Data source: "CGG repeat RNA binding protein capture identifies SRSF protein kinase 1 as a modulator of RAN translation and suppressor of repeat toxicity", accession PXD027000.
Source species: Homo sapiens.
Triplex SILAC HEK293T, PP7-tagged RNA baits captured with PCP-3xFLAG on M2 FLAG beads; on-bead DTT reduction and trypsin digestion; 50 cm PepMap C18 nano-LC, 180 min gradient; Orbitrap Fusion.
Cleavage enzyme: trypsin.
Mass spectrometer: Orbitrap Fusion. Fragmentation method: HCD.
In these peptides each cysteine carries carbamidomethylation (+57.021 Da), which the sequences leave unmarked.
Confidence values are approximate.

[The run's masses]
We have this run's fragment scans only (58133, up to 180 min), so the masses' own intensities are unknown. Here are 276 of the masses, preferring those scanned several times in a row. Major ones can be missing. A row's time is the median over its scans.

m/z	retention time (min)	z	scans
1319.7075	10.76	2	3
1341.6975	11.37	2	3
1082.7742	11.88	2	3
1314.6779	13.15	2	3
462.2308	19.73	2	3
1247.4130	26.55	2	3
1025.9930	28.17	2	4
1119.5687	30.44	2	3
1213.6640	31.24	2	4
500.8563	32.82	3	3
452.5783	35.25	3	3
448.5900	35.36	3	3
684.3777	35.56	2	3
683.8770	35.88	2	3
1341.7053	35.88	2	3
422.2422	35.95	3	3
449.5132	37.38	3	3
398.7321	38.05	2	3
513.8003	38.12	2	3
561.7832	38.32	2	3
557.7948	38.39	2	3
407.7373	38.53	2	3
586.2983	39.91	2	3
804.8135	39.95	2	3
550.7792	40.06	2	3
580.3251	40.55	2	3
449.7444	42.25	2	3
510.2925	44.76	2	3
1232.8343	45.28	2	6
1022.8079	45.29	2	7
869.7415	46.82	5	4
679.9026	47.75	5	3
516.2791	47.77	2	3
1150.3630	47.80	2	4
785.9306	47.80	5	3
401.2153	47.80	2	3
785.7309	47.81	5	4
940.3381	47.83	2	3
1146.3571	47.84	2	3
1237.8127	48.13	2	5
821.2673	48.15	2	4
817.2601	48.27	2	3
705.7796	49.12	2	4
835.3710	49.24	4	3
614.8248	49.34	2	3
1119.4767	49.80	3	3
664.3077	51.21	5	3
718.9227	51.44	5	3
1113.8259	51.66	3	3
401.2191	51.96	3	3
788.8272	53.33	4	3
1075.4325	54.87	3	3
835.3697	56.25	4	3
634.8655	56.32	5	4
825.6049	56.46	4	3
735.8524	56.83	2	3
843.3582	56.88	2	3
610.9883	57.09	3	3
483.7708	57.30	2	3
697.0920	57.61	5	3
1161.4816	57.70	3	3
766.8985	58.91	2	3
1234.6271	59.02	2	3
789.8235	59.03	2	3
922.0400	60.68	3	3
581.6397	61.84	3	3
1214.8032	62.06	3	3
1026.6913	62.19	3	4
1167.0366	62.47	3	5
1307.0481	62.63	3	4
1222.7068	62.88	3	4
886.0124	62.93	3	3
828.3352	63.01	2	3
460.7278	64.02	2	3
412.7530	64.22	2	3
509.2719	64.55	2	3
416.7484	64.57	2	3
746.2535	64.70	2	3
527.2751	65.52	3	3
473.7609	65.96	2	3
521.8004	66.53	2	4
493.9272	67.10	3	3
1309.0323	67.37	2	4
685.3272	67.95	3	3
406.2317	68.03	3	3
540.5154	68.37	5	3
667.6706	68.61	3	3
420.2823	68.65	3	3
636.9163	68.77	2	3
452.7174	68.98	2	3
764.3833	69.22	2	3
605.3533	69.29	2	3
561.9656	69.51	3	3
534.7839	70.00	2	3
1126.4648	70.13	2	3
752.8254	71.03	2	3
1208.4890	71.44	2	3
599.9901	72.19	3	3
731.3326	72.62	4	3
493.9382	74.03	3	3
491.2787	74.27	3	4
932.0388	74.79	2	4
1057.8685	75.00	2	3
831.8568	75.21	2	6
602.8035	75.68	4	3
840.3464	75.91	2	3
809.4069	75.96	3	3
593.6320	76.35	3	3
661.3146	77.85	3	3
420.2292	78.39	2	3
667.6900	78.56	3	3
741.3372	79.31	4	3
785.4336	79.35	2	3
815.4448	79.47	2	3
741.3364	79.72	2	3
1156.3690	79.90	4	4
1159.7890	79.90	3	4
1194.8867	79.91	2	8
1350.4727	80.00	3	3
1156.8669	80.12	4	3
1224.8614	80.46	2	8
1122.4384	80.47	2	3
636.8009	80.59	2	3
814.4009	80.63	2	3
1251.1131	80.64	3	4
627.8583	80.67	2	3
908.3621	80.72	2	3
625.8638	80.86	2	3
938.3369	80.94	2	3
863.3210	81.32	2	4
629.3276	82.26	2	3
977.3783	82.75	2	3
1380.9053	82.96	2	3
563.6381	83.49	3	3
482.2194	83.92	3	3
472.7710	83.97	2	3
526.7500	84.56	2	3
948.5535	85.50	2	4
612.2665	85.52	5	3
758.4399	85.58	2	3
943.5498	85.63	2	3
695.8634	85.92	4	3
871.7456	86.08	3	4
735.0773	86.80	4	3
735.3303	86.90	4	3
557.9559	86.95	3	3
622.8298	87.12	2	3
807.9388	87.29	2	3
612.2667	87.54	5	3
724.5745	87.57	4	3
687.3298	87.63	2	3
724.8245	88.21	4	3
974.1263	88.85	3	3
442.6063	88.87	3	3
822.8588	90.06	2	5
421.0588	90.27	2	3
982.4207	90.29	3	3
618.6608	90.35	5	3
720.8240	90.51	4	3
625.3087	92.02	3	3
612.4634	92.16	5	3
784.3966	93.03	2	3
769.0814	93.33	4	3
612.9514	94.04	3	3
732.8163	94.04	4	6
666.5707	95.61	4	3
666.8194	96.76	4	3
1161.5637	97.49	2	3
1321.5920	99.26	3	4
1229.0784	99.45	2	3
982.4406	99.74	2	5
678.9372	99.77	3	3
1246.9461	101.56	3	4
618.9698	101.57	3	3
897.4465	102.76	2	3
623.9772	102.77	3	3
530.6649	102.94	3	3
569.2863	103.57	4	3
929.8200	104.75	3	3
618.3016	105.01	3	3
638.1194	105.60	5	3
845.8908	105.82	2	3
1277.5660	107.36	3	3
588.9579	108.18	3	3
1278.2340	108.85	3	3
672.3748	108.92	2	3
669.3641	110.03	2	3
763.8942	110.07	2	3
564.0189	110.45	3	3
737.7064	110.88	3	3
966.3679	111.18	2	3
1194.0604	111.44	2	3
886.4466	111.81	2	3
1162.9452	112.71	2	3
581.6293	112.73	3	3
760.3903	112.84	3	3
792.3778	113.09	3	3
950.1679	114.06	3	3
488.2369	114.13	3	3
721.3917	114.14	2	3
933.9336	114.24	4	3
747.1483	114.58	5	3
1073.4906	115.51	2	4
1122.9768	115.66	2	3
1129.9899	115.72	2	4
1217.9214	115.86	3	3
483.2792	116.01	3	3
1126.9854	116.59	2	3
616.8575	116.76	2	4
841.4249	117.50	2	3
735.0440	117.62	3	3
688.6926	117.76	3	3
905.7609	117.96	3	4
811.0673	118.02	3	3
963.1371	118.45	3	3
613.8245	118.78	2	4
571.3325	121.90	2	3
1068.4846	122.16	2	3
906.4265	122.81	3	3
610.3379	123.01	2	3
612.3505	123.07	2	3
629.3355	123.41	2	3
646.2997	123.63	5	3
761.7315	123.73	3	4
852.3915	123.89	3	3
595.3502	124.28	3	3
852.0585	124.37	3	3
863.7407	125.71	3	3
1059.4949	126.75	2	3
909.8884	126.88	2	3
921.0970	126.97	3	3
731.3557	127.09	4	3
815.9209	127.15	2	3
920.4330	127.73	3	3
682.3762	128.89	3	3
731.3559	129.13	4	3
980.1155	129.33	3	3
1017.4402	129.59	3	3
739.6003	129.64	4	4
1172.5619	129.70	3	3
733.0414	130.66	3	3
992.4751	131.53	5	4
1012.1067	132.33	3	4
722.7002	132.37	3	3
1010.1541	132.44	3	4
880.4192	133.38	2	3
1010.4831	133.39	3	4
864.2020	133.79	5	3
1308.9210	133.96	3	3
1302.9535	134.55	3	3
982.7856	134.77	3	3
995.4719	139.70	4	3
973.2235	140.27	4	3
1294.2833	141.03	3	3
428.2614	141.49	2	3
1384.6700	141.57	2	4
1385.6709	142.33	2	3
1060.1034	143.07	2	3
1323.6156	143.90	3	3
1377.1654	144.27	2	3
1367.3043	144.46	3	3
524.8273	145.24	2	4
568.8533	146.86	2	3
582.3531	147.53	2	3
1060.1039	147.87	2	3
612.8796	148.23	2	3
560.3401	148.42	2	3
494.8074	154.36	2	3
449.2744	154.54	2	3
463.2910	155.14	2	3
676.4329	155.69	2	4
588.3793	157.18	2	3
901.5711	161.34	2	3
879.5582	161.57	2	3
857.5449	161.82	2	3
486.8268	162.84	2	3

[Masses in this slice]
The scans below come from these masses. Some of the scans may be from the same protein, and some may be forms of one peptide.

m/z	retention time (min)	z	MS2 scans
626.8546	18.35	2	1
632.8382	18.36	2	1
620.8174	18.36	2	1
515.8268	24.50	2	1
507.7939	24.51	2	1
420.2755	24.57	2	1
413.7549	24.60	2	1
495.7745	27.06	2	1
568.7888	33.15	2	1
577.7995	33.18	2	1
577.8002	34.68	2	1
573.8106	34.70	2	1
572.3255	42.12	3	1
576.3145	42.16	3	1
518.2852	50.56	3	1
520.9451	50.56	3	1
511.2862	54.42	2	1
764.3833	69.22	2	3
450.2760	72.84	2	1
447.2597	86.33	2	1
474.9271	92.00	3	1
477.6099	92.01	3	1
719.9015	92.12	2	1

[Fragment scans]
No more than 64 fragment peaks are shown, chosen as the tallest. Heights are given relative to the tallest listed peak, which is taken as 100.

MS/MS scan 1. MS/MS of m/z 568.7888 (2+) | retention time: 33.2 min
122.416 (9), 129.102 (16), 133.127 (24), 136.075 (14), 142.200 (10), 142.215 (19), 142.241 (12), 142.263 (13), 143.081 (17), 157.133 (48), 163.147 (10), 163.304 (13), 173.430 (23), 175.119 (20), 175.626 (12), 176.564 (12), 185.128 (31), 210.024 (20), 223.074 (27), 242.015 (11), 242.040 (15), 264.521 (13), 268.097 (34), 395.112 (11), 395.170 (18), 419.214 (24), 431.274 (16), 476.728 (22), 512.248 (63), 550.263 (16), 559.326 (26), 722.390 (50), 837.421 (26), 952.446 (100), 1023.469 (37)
Top candidate: LADDYQQKR 0.99
From: MAP7 domain-containing protein 3 (MAP7D3, Q8IWC1)
Peaks accounted for: 175.119 (y1); 431.274 (y3); 559.326 (y4); 722.390 (y5); 837.421 (y6); 419.214 (y6++); 952.446 (y7); 476.728 (y7++); 1023.469 (y8); 512.248 (y8++); 185.128 (b2); 157.133 (a2); 136.075 (Imm-Y)

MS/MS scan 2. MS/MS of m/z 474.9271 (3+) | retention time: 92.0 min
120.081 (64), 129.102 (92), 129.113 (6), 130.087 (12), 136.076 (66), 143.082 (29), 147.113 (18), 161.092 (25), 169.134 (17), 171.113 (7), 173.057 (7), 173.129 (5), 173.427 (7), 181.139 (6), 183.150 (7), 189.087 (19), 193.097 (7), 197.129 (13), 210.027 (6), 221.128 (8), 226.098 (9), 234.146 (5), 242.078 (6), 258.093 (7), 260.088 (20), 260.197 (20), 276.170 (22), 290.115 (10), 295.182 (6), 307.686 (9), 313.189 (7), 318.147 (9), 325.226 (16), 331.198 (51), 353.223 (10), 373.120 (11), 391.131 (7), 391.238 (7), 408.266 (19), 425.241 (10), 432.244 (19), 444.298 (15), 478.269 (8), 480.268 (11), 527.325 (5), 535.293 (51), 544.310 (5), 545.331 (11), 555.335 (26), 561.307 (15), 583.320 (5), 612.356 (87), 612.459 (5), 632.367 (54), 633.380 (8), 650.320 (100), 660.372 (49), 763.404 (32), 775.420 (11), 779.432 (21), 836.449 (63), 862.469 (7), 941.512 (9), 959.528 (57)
Top candidate: STFKPVIDGSMLK 0.99
From: MAP7 domain-containing protein 3 (MAP7D3, Q8IWC1)
Peaks accounted for: 147.113 (y1); 260.197 (y2); 391.238 (y3); 478.269 (y4); 535.293 (y5); 650.320 (y6); 763.404 (y7); 862.469 (y8); 959.528 (y9); 480.268 (y9++); 544.310 (y10++); 189.087 (b2); 561.307 (b5); 660.372 (b6); 129.102 (y1-H2O); 130.087 (y1-NH3); 941.512 (y9-H2O); 318.147 (b3-H2O); 161.092 (a2); 242.078 (int. DGS-H2O); 260.088 (int. DGS); 325.226 (int. KPV); 391.131 (int. DGSM); 425.241 (int. PVID); 120.081 (Imm-F)
Further peaks fit a co-eluting peptide: LGFSLTPSK (2+, m/z 475.27): 171.113 (b2); 234.146 (y2); 331.198 (y3); 432.244 (y4); 545.331 (y5); 632.367 (y6); 779.432 (y7); 836.449 (y8)

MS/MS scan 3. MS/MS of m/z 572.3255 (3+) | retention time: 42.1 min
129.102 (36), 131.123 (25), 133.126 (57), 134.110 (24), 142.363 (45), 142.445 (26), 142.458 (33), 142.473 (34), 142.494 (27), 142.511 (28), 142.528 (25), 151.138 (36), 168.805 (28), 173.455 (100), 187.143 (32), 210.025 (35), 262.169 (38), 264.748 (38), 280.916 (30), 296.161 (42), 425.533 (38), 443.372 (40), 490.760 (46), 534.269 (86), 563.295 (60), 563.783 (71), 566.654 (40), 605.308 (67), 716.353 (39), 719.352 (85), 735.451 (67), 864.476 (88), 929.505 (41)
Top candidate: R[+6.0201]QQDANK[+4.0251]ETQLLEK[+4.0251] 0.90
From: MAP7 domain-containing protein 3 (MAP7D3, Q8IWC1)
Peaks accounted for: 151.138 (y1); 735.451 (y6); 534.269 (b4); 605.308 (b5); 719.352 (b6); 490.760 (b8++); 133.126 (y1-H2O); 134.110 (y1-NH3); 262.169 (y2-H2O); 566.654 (p-NH3+++)

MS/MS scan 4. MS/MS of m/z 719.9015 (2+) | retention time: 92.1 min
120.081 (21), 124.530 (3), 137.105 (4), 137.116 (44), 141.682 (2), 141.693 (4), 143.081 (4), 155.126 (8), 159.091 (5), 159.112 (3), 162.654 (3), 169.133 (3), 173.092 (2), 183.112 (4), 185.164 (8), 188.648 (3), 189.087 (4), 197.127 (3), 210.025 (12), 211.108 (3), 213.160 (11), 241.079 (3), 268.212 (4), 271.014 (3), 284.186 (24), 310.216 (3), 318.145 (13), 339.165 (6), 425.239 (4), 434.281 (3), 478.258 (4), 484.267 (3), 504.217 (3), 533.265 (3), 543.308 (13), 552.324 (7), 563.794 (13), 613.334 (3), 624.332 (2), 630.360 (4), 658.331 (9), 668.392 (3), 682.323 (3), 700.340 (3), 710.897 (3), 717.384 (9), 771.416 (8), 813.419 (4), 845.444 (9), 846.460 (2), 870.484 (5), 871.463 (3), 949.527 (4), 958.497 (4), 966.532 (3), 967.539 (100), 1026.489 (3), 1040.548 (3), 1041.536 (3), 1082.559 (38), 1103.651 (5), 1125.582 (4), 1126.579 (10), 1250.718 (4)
Top candidate: STFK[+8.0142]PVIDGSMLK[+8.0142] 0.99
From: MAP7 domain-containing protein 3 (MAP7D3, Q8IWC1)
Peaks accounted for: 155.126 (y1); 268.212 (y2); 543.308 (y5); 658.331 (y6); 771.416 (y7); 870.484 (y8); 967.539 (y9); 484.267 (y9++); 1103.651 (y10); 552.324 (y10++); 1250.718 (y11); 189.087 (b2); 668.392 (b6); 1040.548 (b10); 137.116 (y1-H2O); 949.527 (y9-H2O); 318.145 (b3-H2O); 710.897 (p-H2O++); 169.133 (int. PV-CO); 185.164 (int. VI-CO); 197.127 (int. PV); 213.160 (int. VI); 284.186 (int. FK[+8.0142]); 425.239 (int. PVID); 120.081 (Imm-F)

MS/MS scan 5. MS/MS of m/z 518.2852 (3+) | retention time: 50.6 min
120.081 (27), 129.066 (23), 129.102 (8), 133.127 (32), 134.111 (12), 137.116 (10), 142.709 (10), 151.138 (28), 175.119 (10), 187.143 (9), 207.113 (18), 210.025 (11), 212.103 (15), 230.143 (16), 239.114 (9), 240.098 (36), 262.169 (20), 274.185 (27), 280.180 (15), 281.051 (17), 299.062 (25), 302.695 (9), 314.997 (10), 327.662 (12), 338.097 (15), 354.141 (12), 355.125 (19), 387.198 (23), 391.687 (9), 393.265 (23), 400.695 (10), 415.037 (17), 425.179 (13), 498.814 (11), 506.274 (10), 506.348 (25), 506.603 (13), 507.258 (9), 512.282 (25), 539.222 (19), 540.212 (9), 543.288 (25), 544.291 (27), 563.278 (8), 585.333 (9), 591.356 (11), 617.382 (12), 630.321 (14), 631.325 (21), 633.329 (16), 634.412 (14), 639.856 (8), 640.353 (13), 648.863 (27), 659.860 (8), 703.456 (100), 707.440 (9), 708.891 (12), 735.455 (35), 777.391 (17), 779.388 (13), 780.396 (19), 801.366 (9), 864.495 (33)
Top candidate: QQDANK[+4.0251]ETQLLEK[+4.0251] 0.99
From: MAP7 domain-containing protein 3 (MAP7D3, Q8IWC1)
Peaks accounted for: 151.138 (y1); 280.180 (y2); 393.265 (y3); 506.348 (y4); 634.412 (y5); 735.455 (y6); 864.495 (y7); 498.814 (y8++); 591.356 (y10++); 648.863 (y11++); 133.127 (y1-H2O); 134.111 (y1-NH3); 262.169 (y2-H2O); 617.382 (y5-NH3); 639.856 (y11-H2O++); 640.353 (y11-NH3++); 239.114 (b2-H2O); 240.098 (b2-NH3); 354.141 (b3-H2O); 355.125 (b3-NH3); 425.179 (b4-H2O); 539.222 (b5-H2O); 540.212 (b5-NH3); 801.366 (b7-NH3); 400.695 (b7-H2O++); 512.282 (p-H2O+++)

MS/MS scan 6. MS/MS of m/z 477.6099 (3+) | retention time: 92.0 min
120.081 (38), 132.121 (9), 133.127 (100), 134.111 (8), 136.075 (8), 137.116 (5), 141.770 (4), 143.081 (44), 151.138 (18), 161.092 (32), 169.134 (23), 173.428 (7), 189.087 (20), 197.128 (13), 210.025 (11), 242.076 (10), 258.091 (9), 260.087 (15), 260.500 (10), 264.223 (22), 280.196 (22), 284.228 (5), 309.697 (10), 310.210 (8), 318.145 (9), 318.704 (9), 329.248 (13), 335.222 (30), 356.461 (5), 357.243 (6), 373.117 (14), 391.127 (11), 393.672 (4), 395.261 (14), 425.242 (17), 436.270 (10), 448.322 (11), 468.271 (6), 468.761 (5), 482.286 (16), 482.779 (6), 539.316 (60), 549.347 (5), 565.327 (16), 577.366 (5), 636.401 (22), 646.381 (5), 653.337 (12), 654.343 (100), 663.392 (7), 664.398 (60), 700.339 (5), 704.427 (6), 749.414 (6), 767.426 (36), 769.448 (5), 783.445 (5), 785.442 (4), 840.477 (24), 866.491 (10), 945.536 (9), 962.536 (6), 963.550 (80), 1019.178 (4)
Top candidate: STFK[+4.0251]PVIDGSMLK[+4.0251] 0.99
From: MAP7 domain-containing protein 3 (MAP7D3, Q8IWC1)
Peaks accounted for: 151.138 (y1); 264.223 (y2); 395.261 (y3); 482.286 (y4); 539.316 (y5); 654.343 (y6); 767.426 (y7); 866.491 (y8); 963.550 (y9); 189.087 (b2); 468.271 (b4); 565.327 (b5); 664.398 (b6); 133.127 (y1-H2O); 134.111 (y1-NH3); 749.414 (y7-H2O); 425.242 (y8-NH3++); 945.536 (y9-H2O); 663.392 (y12-H2O++); 318.145 (b3-H2O); 646.381 (b6-H2O); 161.092 (a2); 636.401 (a6); 169.134 (int. PV-CO); 197.128 (int. PV); 242.076 (int. DGS-H2O); 260.087 (int. DGS); 280.196 (int. FK[+4.0251]); 310.210 (int. PVI); 329.248 (int. K[+4.0251]PV); 391.127 (int. DGSM); 120.081 (Imm-F)

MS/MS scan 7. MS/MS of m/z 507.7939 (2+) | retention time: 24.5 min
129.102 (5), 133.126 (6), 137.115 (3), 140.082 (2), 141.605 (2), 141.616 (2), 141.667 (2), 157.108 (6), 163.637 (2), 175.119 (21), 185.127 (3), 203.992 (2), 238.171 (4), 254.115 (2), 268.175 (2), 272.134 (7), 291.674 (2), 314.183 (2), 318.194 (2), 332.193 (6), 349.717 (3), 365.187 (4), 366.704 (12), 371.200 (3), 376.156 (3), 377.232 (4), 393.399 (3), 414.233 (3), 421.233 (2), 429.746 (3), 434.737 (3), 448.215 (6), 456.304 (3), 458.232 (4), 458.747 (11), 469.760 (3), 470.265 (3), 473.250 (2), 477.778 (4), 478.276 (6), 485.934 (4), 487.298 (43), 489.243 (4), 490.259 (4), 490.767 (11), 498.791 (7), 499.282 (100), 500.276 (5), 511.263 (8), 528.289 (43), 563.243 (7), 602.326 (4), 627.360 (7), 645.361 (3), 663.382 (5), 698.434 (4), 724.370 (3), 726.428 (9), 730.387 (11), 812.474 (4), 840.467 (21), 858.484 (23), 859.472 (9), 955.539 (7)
Top candidate: RKQDVVNR 0.99
From: MAP7 domain-containing protein 3 (MAP7D3, Q8IWC1)
Peaks accounted for: 175.119 (y1); 487.298 (y4); 602.326 (y5); 730.387 (y6); 858.484 (y7); 429.746 (y7++); 528.289 (b4); 627.360 (b5); 314.183 (b5++); 726.428 (b6); 840.467 (b7); 157.108 (y1-H2O); 272.134 (y2-NH3); 371.200 (y3-NH3); 421.233 (y7-NH3++); 268.175 (b2-NH3); 511.263 (b4-NH3); 698.434 (a6); 812.474 (a7); 498.791 (p-H2O++); 499.282 (p-NH3++)

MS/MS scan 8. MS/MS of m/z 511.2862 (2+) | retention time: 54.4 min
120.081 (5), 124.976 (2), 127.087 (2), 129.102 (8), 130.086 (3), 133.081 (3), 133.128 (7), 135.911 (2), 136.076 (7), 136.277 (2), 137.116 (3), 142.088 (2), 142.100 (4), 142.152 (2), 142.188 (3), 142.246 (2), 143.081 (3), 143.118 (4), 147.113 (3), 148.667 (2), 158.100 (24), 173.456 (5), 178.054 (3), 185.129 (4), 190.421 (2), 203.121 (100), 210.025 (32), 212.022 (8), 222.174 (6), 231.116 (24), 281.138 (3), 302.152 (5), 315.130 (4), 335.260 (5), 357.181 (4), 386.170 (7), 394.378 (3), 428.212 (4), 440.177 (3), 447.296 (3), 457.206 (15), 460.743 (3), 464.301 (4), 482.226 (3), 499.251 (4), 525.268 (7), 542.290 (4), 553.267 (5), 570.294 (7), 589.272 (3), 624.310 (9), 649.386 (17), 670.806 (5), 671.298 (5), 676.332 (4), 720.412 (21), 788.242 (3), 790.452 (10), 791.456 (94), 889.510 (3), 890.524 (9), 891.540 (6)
Top candidate: MVAAANEIAK[+4.0251] 0.99
From: MAP7 domain-containing protein 3 (MAP7D3, Q8IWC1)
Peaks accounted for: 222.174 (y2); 335.260 (y3); 464.301 (y4); 649.386 (y6); 720.412 (y7); 791.456 (y8); 890.524 (y9); 231.116 (b2); 302.152 (b3); 133.128 (y1-H2O); 203.121 (a2); 143.081 (int. AA); 185.129 (int. IA); 315.130 (int. ANE); 428.212 (int. ANEI)

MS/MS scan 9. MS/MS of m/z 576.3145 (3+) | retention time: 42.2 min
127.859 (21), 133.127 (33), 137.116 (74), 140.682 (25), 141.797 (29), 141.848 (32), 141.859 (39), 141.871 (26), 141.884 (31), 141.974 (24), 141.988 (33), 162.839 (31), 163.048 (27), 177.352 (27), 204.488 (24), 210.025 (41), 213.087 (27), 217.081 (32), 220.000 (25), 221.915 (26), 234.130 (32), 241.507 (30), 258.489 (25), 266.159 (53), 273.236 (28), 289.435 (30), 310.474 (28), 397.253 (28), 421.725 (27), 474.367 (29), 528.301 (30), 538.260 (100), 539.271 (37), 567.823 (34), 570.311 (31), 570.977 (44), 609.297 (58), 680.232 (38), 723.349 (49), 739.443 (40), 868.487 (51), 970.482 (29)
Top candidate: R[+10.0083]QQDANK[+8.0142]ETQLLEK[+8.0142] 0.90
From: MAP7 domain-containing protein 3 (MAP7D3, Q8IWC1)
Peaks accounted for: 397.253 (y3); 739.443 (y6); 868.487 (y7); 538.260 (b4); 609.297 (b5); 137.116 (y1-H2O); 266.159 (y2-H2O); 970.482 (b8-H2O); 570.311 (p-H2O+++)

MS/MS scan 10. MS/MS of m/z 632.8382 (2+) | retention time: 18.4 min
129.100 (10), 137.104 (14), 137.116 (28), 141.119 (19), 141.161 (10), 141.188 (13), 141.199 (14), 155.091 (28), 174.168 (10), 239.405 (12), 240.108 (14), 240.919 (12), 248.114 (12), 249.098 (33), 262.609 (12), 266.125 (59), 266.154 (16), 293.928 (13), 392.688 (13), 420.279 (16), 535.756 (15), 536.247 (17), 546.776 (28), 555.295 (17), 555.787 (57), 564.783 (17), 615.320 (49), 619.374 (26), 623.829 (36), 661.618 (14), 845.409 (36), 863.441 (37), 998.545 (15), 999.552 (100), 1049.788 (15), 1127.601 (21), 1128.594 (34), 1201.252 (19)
Top candidate: HQK[+8.0142]DEAQK[+8.0142]EK[+8.0142] 0.99
From: MAP7 domain-containing protein 3 (MAP7D3, Q8IWC1)
Peaks accounted for: 420.279 (y3); 619.374 (y5); 863.441 (y7); 999.552 (y8); 1127.601 (y9); 266.125 (b2); 845.409 (b7); 555.787 (b9++); 137.116 (y1-H2O); 266.154 (y2-H2O); 555.295 (y9-H2O++); 248.114 (b2-H2O); 249.098 (b2-NH3); 546.776 (b9-H2O++); 623.829 (p-H2O++)

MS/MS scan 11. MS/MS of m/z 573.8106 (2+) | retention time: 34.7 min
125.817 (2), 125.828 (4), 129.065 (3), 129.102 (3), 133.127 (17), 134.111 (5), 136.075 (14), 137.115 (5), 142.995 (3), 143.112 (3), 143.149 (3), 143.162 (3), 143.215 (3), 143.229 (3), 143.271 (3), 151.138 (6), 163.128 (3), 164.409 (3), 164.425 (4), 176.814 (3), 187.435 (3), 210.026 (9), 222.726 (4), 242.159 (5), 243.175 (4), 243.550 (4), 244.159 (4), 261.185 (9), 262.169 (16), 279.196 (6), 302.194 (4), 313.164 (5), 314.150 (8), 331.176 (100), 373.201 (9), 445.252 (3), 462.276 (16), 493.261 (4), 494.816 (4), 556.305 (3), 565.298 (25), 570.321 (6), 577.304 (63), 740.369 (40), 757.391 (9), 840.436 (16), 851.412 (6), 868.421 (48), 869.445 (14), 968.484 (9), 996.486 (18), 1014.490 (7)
Top candidate: R[+6.0201]LADDYQQK[+4.0251] 0.99
From: MAP7 domain-containing protein 3 (MAP7D3, Q8IWC1)
Peaks accounted for: 151.138 (y1); 279.196 (y2); 570.321 (y4); 462.276 (b4); 577.304 (b5); 740.369 (b6); 868.421 (b7); 996.486 (b8); 133.127 (y1-H2O); 134.111 (y1-NH3); 261.185 (y2-H2O); 262.169 (y2-NH3); 445.252 (b4-NH3); 840.436 (a7); 968.484 (a8); 565.298 (p-NH3++); 136.075 (Imm-Y)

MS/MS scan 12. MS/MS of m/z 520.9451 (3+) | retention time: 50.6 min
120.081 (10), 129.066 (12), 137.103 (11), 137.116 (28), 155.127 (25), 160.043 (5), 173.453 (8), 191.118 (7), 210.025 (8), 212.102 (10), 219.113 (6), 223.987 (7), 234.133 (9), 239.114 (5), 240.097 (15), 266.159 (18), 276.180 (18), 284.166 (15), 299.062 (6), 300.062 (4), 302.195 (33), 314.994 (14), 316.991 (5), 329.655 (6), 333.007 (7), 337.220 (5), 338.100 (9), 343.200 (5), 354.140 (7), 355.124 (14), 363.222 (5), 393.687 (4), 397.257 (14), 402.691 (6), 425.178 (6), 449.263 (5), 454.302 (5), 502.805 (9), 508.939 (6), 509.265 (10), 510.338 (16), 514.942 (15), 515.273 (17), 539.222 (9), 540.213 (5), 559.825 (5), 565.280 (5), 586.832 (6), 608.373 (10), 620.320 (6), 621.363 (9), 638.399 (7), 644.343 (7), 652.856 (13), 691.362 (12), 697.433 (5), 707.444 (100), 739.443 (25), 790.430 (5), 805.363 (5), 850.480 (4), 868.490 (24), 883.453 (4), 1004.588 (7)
Relative to scan 9, this peptide measures about 166.11 Da lighter. Shared peaks include scan 9's y3, y6 and y7.
Top candidate: QQDANK[+8.0142]ETQLLEK[+8.0142] 0.99
From: MAP7 domain-containing protein 3 (MAP7D3, Q8IWC1)
Peaks accounted for: 155.127 (y1); 284.166 (y2); 397.257 (y3); 510.338 (y4); 638.399 (y5); 739.443 (y6); 868.490 (y7); 1004.588 (y8); 502.805 (y8++); 559.825 (y9++); 652.856 (y11++); 137.116 (y1-H2O); 266.159 (y2-H2O); 621.363 (y5-NH3); 850.480 (y7-H2O); 586.832 (y10-NH3++); 644.343 (y11-NH3++); 239.114 (b2-H2O); 240.097 (b2-NH3); 354.140 (b3-H2O); 355.124 (b3-NH3); 425.178 (b4-H2O); 539.222 (b5-H2O); 540.213 (b5-NH3); 805.363 (b7-NH3); 402.691 (b7-H2O++); 514.942 (p-H2O+++); 515.273 (p-NH3+++); 343.200 (int. TQL)

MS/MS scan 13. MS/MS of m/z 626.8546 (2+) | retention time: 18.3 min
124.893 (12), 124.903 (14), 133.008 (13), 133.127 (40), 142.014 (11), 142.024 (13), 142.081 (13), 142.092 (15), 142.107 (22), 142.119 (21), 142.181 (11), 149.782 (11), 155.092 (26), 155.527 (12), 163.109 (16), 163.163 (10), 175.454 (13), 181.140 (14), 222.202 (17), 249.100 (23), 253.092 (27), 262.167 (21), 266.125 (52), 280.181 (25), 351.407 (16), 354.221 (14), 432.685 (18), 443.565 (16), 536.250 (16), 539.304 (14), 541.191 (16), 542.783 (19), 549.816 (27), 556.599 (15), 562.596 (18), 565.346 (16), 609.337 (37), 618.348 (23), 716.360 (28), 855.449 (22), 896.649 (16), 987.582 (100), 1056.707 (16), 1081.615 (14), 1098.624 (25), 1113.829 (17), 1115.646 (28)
Against scan 10, this peptide measures about 11.97 Da lighter. Shared peaks include that scan's b2. Moved by the same mass: that scan's y8 to 987.582, y9 to 1115.646.
Top candidate: HQK[+4.0251]DEAQK[+4.0251]EK[+4.0251] 0.60; else other 0.40
From: MAP7 domain-containing protein 3 (MAP7D3, Q8IWC1), if the peptide is right
Peaks accounted for: 280.181 (y2); 987.582 (y8); 1115.646 (y9); 266.125 (b2); 133.127 (y1-H2O); 262.167 (y2-H2O); 1098.624 (y9-NH3); 549.816 (y9-NH3++); 249.100 (b2-NH3); 542.783 (b9-H2O++); 618.348 (p-NH3++)

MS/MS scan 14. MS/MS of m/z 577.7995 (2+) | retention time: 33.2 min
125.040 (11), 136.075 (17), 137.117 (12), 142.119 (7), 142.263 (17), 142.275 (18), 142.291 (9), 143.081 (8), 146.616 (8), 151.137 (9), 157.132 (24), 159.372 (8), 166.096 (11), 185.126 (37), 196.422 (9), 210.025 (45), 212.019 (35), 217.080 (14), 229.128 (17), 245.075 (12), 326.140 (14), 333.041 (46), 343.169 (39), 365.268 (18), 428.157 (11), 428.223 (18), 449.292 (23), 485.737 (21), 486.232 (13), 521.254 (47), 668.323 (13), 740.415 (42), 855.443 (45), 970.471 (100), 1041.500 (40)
Against scan 1, the neutral mass is about 18.02 Da heavier. The peaks in common include scan 1's b2. Moved by the same mass, divided by the ion's charge: scan 1's y3 to 449.292, y5 to 740.415, y6 to 855.443, y6++ to 428.223, y8 to 1041.500.
Top candidate: LADDYQQK[+8.0142]R[+10.0083] 0.99
From: MAP7 domain-containing protein 3 (MAP7D3, Q8IWC1)
Peaks accounted for: 449.292 (y3); 740.415 (y5); 855.443 (y6); 428.223 (y6++); 1041.500 (y8); 521.254 (y8++); 185.126 (b2); 970.471 (b8); 485.737 (b8++); 157.132 (a2); 136.075 (Imm-Y)

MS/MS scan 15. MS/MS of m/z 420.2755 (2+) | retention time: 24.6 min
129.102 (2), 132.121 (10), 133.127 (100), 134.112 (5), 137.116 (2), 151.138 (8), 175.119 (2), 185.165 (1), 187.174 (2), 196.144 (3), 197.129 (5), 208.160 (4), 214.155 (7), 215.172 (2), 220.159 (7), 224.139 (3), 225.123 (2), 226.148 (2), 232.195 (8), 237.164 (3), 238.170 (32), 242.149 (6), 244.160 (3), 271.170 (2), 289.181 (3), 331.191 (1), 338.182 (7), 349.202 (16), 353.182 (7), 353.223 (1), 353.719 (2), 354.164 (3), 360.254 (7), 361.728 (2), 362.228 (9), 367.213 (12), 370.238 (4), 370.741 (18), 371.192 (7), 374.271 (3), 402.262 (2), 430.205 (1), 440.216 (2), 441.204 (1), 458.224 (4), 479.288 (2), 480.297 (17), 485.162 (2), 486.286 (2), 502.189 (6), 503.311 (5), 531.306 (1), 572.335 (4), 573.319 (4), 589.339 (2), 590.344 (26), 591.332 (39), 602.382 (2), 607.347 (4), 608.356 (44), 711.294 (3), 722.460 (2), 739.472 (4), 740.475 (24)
Top candidate: VK[+4.0251]GALESK[+4.0251] 0.65; else K[+4.0251]VGALESK[+4.0251] 0.10; else other 0.25
These differ by one swap of neighbours.
Peaks accounted for (first sequence): 151.138 (y1); 238.170 (y2); 367.213 (y3); 480.297 (y4); 608.356 (y6); 740.475 (y7); 370.741 (y7++); 232.195 (b2); 360.254 (b4); 602.382 (b6); 133.127 (y1-H2O); 134.112 (y1-NH3); 220.159 (y2-H2O); 349.202 (y3-H2O); 590.344 (y6-H2O); 591.332 (y6-NH3); 722.460 (y7-H2O); 362.228 (y7-NH3++); 215.172 (b2-NH3); 242.149 (int. GAL); 371.192 (int. GALE); 374.271 (int. K[+4.0251]GAL)

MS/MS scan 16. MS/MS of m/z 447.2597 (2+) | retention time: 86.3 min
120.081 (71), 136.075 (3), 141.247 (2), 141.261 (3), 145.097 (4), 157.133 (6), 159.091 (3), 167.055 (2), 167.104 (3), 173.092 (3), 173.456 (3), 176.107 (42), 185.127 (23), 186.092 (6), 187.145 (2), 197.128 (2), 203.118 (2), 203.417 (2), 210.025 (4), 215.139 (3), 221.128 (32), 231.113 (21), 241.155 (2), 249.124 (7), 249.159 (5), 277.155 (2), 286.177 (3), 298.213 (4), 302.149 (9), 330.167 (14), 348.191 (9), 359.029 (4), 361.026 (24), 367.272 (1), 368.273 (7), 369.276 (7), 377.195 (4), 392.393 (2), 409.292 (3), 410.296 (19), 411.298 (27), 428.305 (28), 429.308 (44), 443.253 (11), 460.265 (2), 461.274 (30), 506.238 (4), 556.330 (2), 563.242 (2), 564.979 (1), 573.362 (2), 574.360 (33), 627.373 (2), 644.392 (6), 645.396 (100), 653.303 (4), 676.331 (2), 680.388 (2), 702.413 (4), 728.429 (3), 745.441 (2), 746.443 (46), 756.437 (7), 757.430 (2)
Top candidate: FTAILYR[+10.0083] 0.99
From: MAP7 domain-containing protein 3 (MAP7D3, Q8IWC1)
Peaks accounted for: 185.127 (y1); 348.191 (y2); 461.274 (y3); 574.360 (y4); 645.396 (y5); 746.443 (y6); 249.124 (b2); 728.429 (y6-H2O); 231.113 (b2-H2O); 302.149 (b3-H2O); 221.128 (a2); 145.097 (int. TA-CO); 173.092 (int. TA); 249.159 (int. LY-CO); 277.155 (int. LY); 286.177 (int. TAI); 298.213 (int. AIL); 120.081 (Imm-F); 136.075 (Imm-Y)

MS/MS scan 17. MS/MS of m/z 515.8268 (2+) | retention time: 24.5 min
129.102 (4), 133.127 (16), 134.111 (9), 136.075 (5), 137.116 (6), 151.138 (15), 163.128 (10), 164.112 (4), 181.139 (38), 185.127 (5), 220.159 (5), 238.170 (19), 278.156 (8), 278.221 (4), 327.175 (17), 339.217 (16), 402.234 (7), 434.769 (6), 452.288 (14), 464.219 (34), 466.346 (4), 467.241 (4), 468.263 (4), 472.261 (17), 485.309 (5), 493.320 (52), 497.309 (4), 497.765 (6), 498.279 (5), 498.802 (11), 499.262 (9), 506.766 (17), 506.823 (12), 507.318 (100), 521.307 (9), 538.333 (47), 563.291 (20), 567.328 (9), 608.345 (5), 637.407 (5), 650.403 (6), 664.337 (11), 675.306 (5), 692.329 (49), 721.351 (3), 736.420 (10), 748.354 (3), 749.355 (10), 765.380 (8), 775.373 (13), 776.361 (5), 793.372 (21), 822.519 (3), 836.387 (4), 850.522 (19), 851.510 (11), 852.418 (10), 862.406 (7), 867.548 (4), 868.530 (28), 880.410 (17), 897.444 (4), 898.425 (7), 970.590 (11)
Top candidate: R[+6.0201]K[+4.0251]QDVVNR[+6.0201] 0.99
From: MAP7 domain-containing protein 3 (MAP7D3, Q8IWC1)
Peaks accounted for: 181.139 (y1); 493.320 (y4); 608.345 (y5); 868.530 (y7); 434.769 (y7++); 538.333 (b4); 637.407 (b5); 850.522 (b7); 163.128 (y1-H2O); 164.112 (y1-NH3); 278.156 (y2-NH3); 851.510 (y7-NH3); 278.221 (b2-NH3); 521.307 (b4-NH3); 822.519 (a7); 506.823 (p-H2O++); 507.318 (p-NH3++)

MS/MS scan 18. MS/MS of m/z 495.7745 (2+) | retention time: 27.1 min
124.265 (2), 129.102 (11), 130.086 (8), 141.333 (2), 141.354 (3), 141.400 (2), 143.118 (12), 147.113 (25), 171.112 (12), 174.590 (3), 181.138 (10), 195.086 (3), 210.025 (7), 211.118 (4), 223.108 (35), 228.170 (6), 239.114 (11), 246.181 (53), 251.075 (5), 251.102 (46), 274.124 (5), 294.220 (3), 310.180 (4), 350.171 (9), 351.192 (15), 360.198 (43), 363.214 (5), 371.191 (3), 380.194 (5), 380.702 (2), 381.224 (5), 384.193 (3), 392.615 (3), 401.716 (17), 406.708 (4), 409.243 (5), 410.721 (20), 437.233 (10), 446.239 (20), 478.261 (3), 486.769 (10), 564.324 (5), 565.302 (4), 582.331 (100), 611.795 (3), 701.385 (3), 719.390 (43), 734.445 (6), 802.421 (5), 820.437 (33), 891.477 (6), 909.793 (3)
Top candidate: VATHSSNIR[+6.0201] 0.99
From: MAP7 domain-containing protein 3 (MAP7D3, Q8IWC1)
Peaks accounted for: 181.138 (y1); 294.220 (y2); 582.331 (y5); 719.390 (y6); 360.198 (y6++); 820.437 (y7); 410.721 (y7++); 891.477 (y8); 446.239 (y8++); 171.112 (b2); 564.324 (y5-H2O); 565.302 (y5-NH3); 701.385 (y6-H2O); 351.192 (y6-H2O++); 802.421 (y7-H2O); 401.716 (y7-H2O++); 437.233 (y8-H2O++); 143.118 (a2); 486.769 (p-H2O++); 211.118 (int. TH-CO); 239.114 (int. TH)

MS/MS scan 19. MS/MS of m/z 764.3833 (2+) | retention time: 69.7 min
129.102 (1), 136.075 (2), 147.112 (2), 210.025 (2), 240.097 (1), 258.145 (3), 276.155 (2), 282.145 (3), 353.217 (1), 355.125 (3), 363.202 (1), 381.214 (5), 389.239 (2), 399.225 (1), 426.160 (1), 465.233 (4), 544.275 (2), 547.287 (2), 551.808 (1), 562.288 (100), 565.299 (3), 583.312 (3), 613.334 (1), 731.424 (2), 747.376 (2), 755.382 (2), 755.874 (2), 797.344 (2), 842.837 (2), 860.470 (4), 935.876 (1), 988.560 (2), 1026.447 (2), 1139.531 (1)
Top candidate: [-17.0265]-QQDANKETQLLEK 0.99
From: MAP7 domain-containing protein 3 (MAP7D3, Q8IWC1)
Peaks accounted for: 147.112 (y1); 276.155 (y2); 389.239 (y3); 731.424 (y6); 860.470 (y7); 988.560 (y8); 551.808 (y9++); 240.097 (b2); 355.125 (b3); 426.160 (b4); 797.344 (b7); 1026.447 (b9); 1139.531 (b10); 129.102 (y1-H2O); 258.145 (y2-H2O); 755.382 (p-H2O++); 755.874 (p-NH3++)

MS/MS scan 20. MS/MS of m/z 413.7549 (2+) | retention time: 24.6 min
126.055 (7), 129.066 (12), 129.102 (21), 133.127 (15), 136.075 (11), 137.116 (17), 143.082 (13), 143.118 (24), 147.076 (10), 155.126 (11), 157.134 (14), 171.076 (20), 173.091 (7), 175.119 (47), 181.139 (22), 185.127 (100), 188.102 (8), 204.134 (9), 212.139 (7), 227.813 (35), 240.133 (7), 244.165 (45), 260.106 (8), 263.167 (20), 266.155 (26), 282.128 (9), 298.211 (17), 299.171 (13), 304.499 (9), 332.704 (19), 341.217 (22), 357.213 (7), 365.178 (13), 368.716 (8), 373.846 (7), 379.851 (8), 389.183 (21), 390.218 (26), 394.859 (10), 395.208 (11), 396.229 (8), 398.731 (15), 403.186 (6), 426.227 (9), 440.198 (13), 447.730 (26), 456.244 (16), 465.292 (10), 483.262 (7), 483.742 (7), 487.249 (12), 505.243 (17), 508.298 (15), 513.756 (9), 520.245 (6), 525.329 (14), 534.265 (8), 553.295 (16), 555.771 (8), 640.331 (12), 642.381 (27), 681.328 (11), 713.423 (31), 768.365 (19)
Top candidate: IAAEEK[+4.0251]R[+6.0201] 0.90
From: MAP7 domain-containing protein 3 (MAP7D3, Q8IWC1)
Peaks accounted for: 181.139 (y1); 642.381 (y5); 713.423 (y6); 357.213 (y6++); 185.127 (b2); 157.134 (a2)

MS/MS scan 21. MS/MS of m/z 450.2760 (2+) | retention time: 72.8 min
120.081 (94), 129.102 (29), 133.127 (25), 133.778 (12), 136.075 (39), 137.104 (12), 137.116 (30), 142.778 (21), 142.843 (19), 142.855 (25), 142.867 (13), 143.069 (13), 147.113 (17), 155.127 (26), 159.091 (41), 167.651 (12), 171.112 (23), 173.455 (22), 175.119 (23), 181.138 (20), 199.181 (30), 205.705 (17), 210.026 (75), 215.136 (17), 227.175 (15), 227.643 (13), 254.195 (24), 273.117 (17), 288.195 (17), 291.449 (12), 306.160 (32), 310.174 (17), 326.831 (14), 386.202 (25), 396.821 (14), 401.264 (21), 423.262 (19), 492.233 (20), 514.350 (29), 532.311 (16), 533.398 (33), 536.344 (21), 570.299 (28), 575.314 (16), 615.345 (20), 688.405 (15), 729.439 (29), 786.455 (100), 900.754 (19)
Top candidate: LGSQIFVK[+8.0142] 0.99
From: Tight junction protein 2 (TJP2, Q9UDY2)
Peaks accounted for: 155.127 (y1); 254.195 (y2); 401.264 (y3); 514.350 (y4); 729.439 (y6); 786.455 (y7); 171.112 (b2); 386.202 (b4); 137.116 (y1-H2O); 273.117 (int. GSQ); 120.081 (Imm-F)

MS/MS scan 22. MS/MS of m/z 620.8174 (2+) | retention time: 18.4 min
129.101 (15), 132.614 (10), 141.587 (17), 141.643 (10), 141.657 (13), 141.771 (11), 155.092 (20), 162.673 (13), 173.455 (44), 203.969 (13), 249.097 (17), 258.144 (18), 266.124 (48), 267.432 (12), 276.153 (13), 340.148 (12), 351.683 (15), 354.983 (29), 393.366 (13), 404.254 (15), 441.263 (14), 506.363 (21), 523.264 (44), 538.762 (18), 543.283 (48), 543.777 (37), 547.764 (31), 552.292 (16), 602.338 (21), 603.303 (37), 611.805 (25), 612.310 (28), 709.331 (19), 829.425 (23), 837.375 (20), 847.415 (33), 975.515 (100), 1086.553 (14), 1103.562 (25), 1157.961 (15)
Compared with scan 10, the neutral mass is about 24.04 Da lighter. The peaks in common include scan 10's b2. Moved by the same mass: scan 10's y8 to 975.515, y9 to 1103.562.
Top candidate: HQKDEAQKEK 0.99
From: MAP7 domain-containing protein 3 (MAP7D3, Q8IWC1)
Peaks accounted for: 276.153 (y2); 404.254 (y3); 847.415 (y7); 975.515 (y8); 1103.562 (y9); 552.292 (y9++); 266.124 (b2); 709.331 (b6); 837.375 (b7); 547.764 (b9++); 129.101 (y1-H2O); 258.144 (y2-H2O); 1086.553 (y9-NH3); 543.283 (y9-H2O++); 543.777 (y9-NH3++); 249.097 (b2-NH3); 538.762 (b9-H2O++); 611.805 (p-H2O++); 612.310 (p-NH3++)

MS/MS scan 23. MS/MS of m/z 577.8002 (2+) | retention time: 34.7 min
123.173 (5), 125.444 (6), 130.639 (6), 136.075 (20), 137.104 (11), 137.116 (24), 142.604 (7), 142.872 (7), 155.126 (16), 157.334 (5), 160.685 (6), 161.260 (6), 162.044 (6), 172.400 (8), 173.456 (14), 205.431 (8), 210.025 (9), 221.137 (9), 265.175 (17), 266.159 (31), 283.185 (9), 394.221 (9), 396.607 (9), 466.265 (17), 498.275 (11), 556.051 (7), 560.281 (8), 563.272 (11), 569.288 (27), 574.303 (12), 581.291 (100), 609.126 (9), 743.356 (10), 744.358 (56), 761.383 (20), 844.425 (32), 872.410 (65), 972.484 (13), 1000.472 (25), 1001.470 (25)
Top candidate: R[+10.0083]LADDYQQK[+8.0142] 0.99
From: MAP7 domain-containing protein 3 (MAP7D3, Q8IWC1)
Peaks accounted for: 155.126 (y1); 283.185 (y2); 574.303 (y4); 466.265 (b4); 581.291 (b5); 744.358 (b6); 872.410 (b7); 1000.472 (b8); 137.116 (y1-H2O); 265.175 (y2-H2O); 266.159 (y2-NH3); 394.221 (y3-NH3); 563.272 (b5-H2O); 569.288 (p-NH3++); 136.075 (Imm-Y); 1001.470 (b8 isotope)

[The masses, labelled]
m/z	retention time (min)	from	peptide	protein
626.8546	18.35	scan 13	HQK[+4.0251]DEAQK[+4.0251]EK[+4.0251] (uncertain)	MAP7D3, if the peptide is right
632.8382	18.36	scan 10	HQK[+8.0142]DEAQK[+8.0142]EK[+8.0142]	MAP7D3
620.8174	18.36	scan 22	HQKDEAQKEK	MAP7D3
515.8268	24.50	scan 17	R[+6.0201]K[+4.0251]QDVVNR[+6.0201]	MAP7D3
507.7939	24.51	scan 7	RKQDVVNR	MAP7D3
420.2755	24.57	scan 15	VK[+4.0251]GALESK[+4.0251] (uncertain)	-
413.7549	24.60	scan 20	IAAEEK[+4.0251]R[+6.0201]	MAP7D3
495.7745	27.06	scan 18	VATHSSNIR[+6.0201]	MAP7D3
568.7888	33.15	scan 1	LADDYQQKR	MAP7D3
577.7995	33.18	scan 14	LADDYQQK[+8.0142]R[+10.0083]	MAP7D3
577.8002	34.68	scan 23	R[+10.0083]LADDYQQK[+8.0142]	MAP7D3
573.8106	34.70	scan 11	R[+6.0201]LADDYQQK[+4.0251]	MAP7D3
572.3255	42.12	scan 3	R[+6.0201]QQDANK[+4.0251]ETQLLEK[+4.0251]	MAP7D3
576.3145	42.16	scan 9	R[+10.0083]QQDANK[+8.0142]ETQLLEK[+8.0142]	MAP7D3
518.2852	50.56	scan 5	QQDANK[+4.0251]ETQLLEK[+4.0251]	MAP7D3
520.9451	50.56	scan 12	QQDANK[+8.0142]ETQLLEK[+8.0142]	MAP7D3
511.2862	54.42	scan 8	MVAAANEIAK[+4.0251]	MAP7D3
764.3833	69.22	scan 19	[-17.0265]-QQDANKETQLLEK	MAP7D3
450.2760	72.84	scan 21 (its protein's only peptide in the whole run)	LGSQIFVK[+8.0142]	TJP2 (rests on one peptide)
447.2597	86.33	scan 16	FTAILYR[+10.0083]	MAP7D3
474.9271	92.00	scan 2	STFKPVIDGSMLK	MAP7D3
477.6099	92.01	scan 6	STFK[+4.0251]PVIDGSMLK[+4.0251]	MAP7D3
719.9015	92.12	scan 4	STFK[+8.0142]PVIDGSMLK[+8.0142]	MAP7D3

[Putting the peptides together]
- Scans 1, 2, 3, 4, 5, 6, 7, 8, 9, 10, 11, 12, 14, 16, 17, 18, 19, 20, 22 and 23: 11 peptides of MAP7 domain-containing protein 3 (MAP7D3, Q8IWC1). These scans cover residues 23-32, 35-64, 81-94, 125-148 and 154-163 of its 876 residues. Scan 13 may belong here too.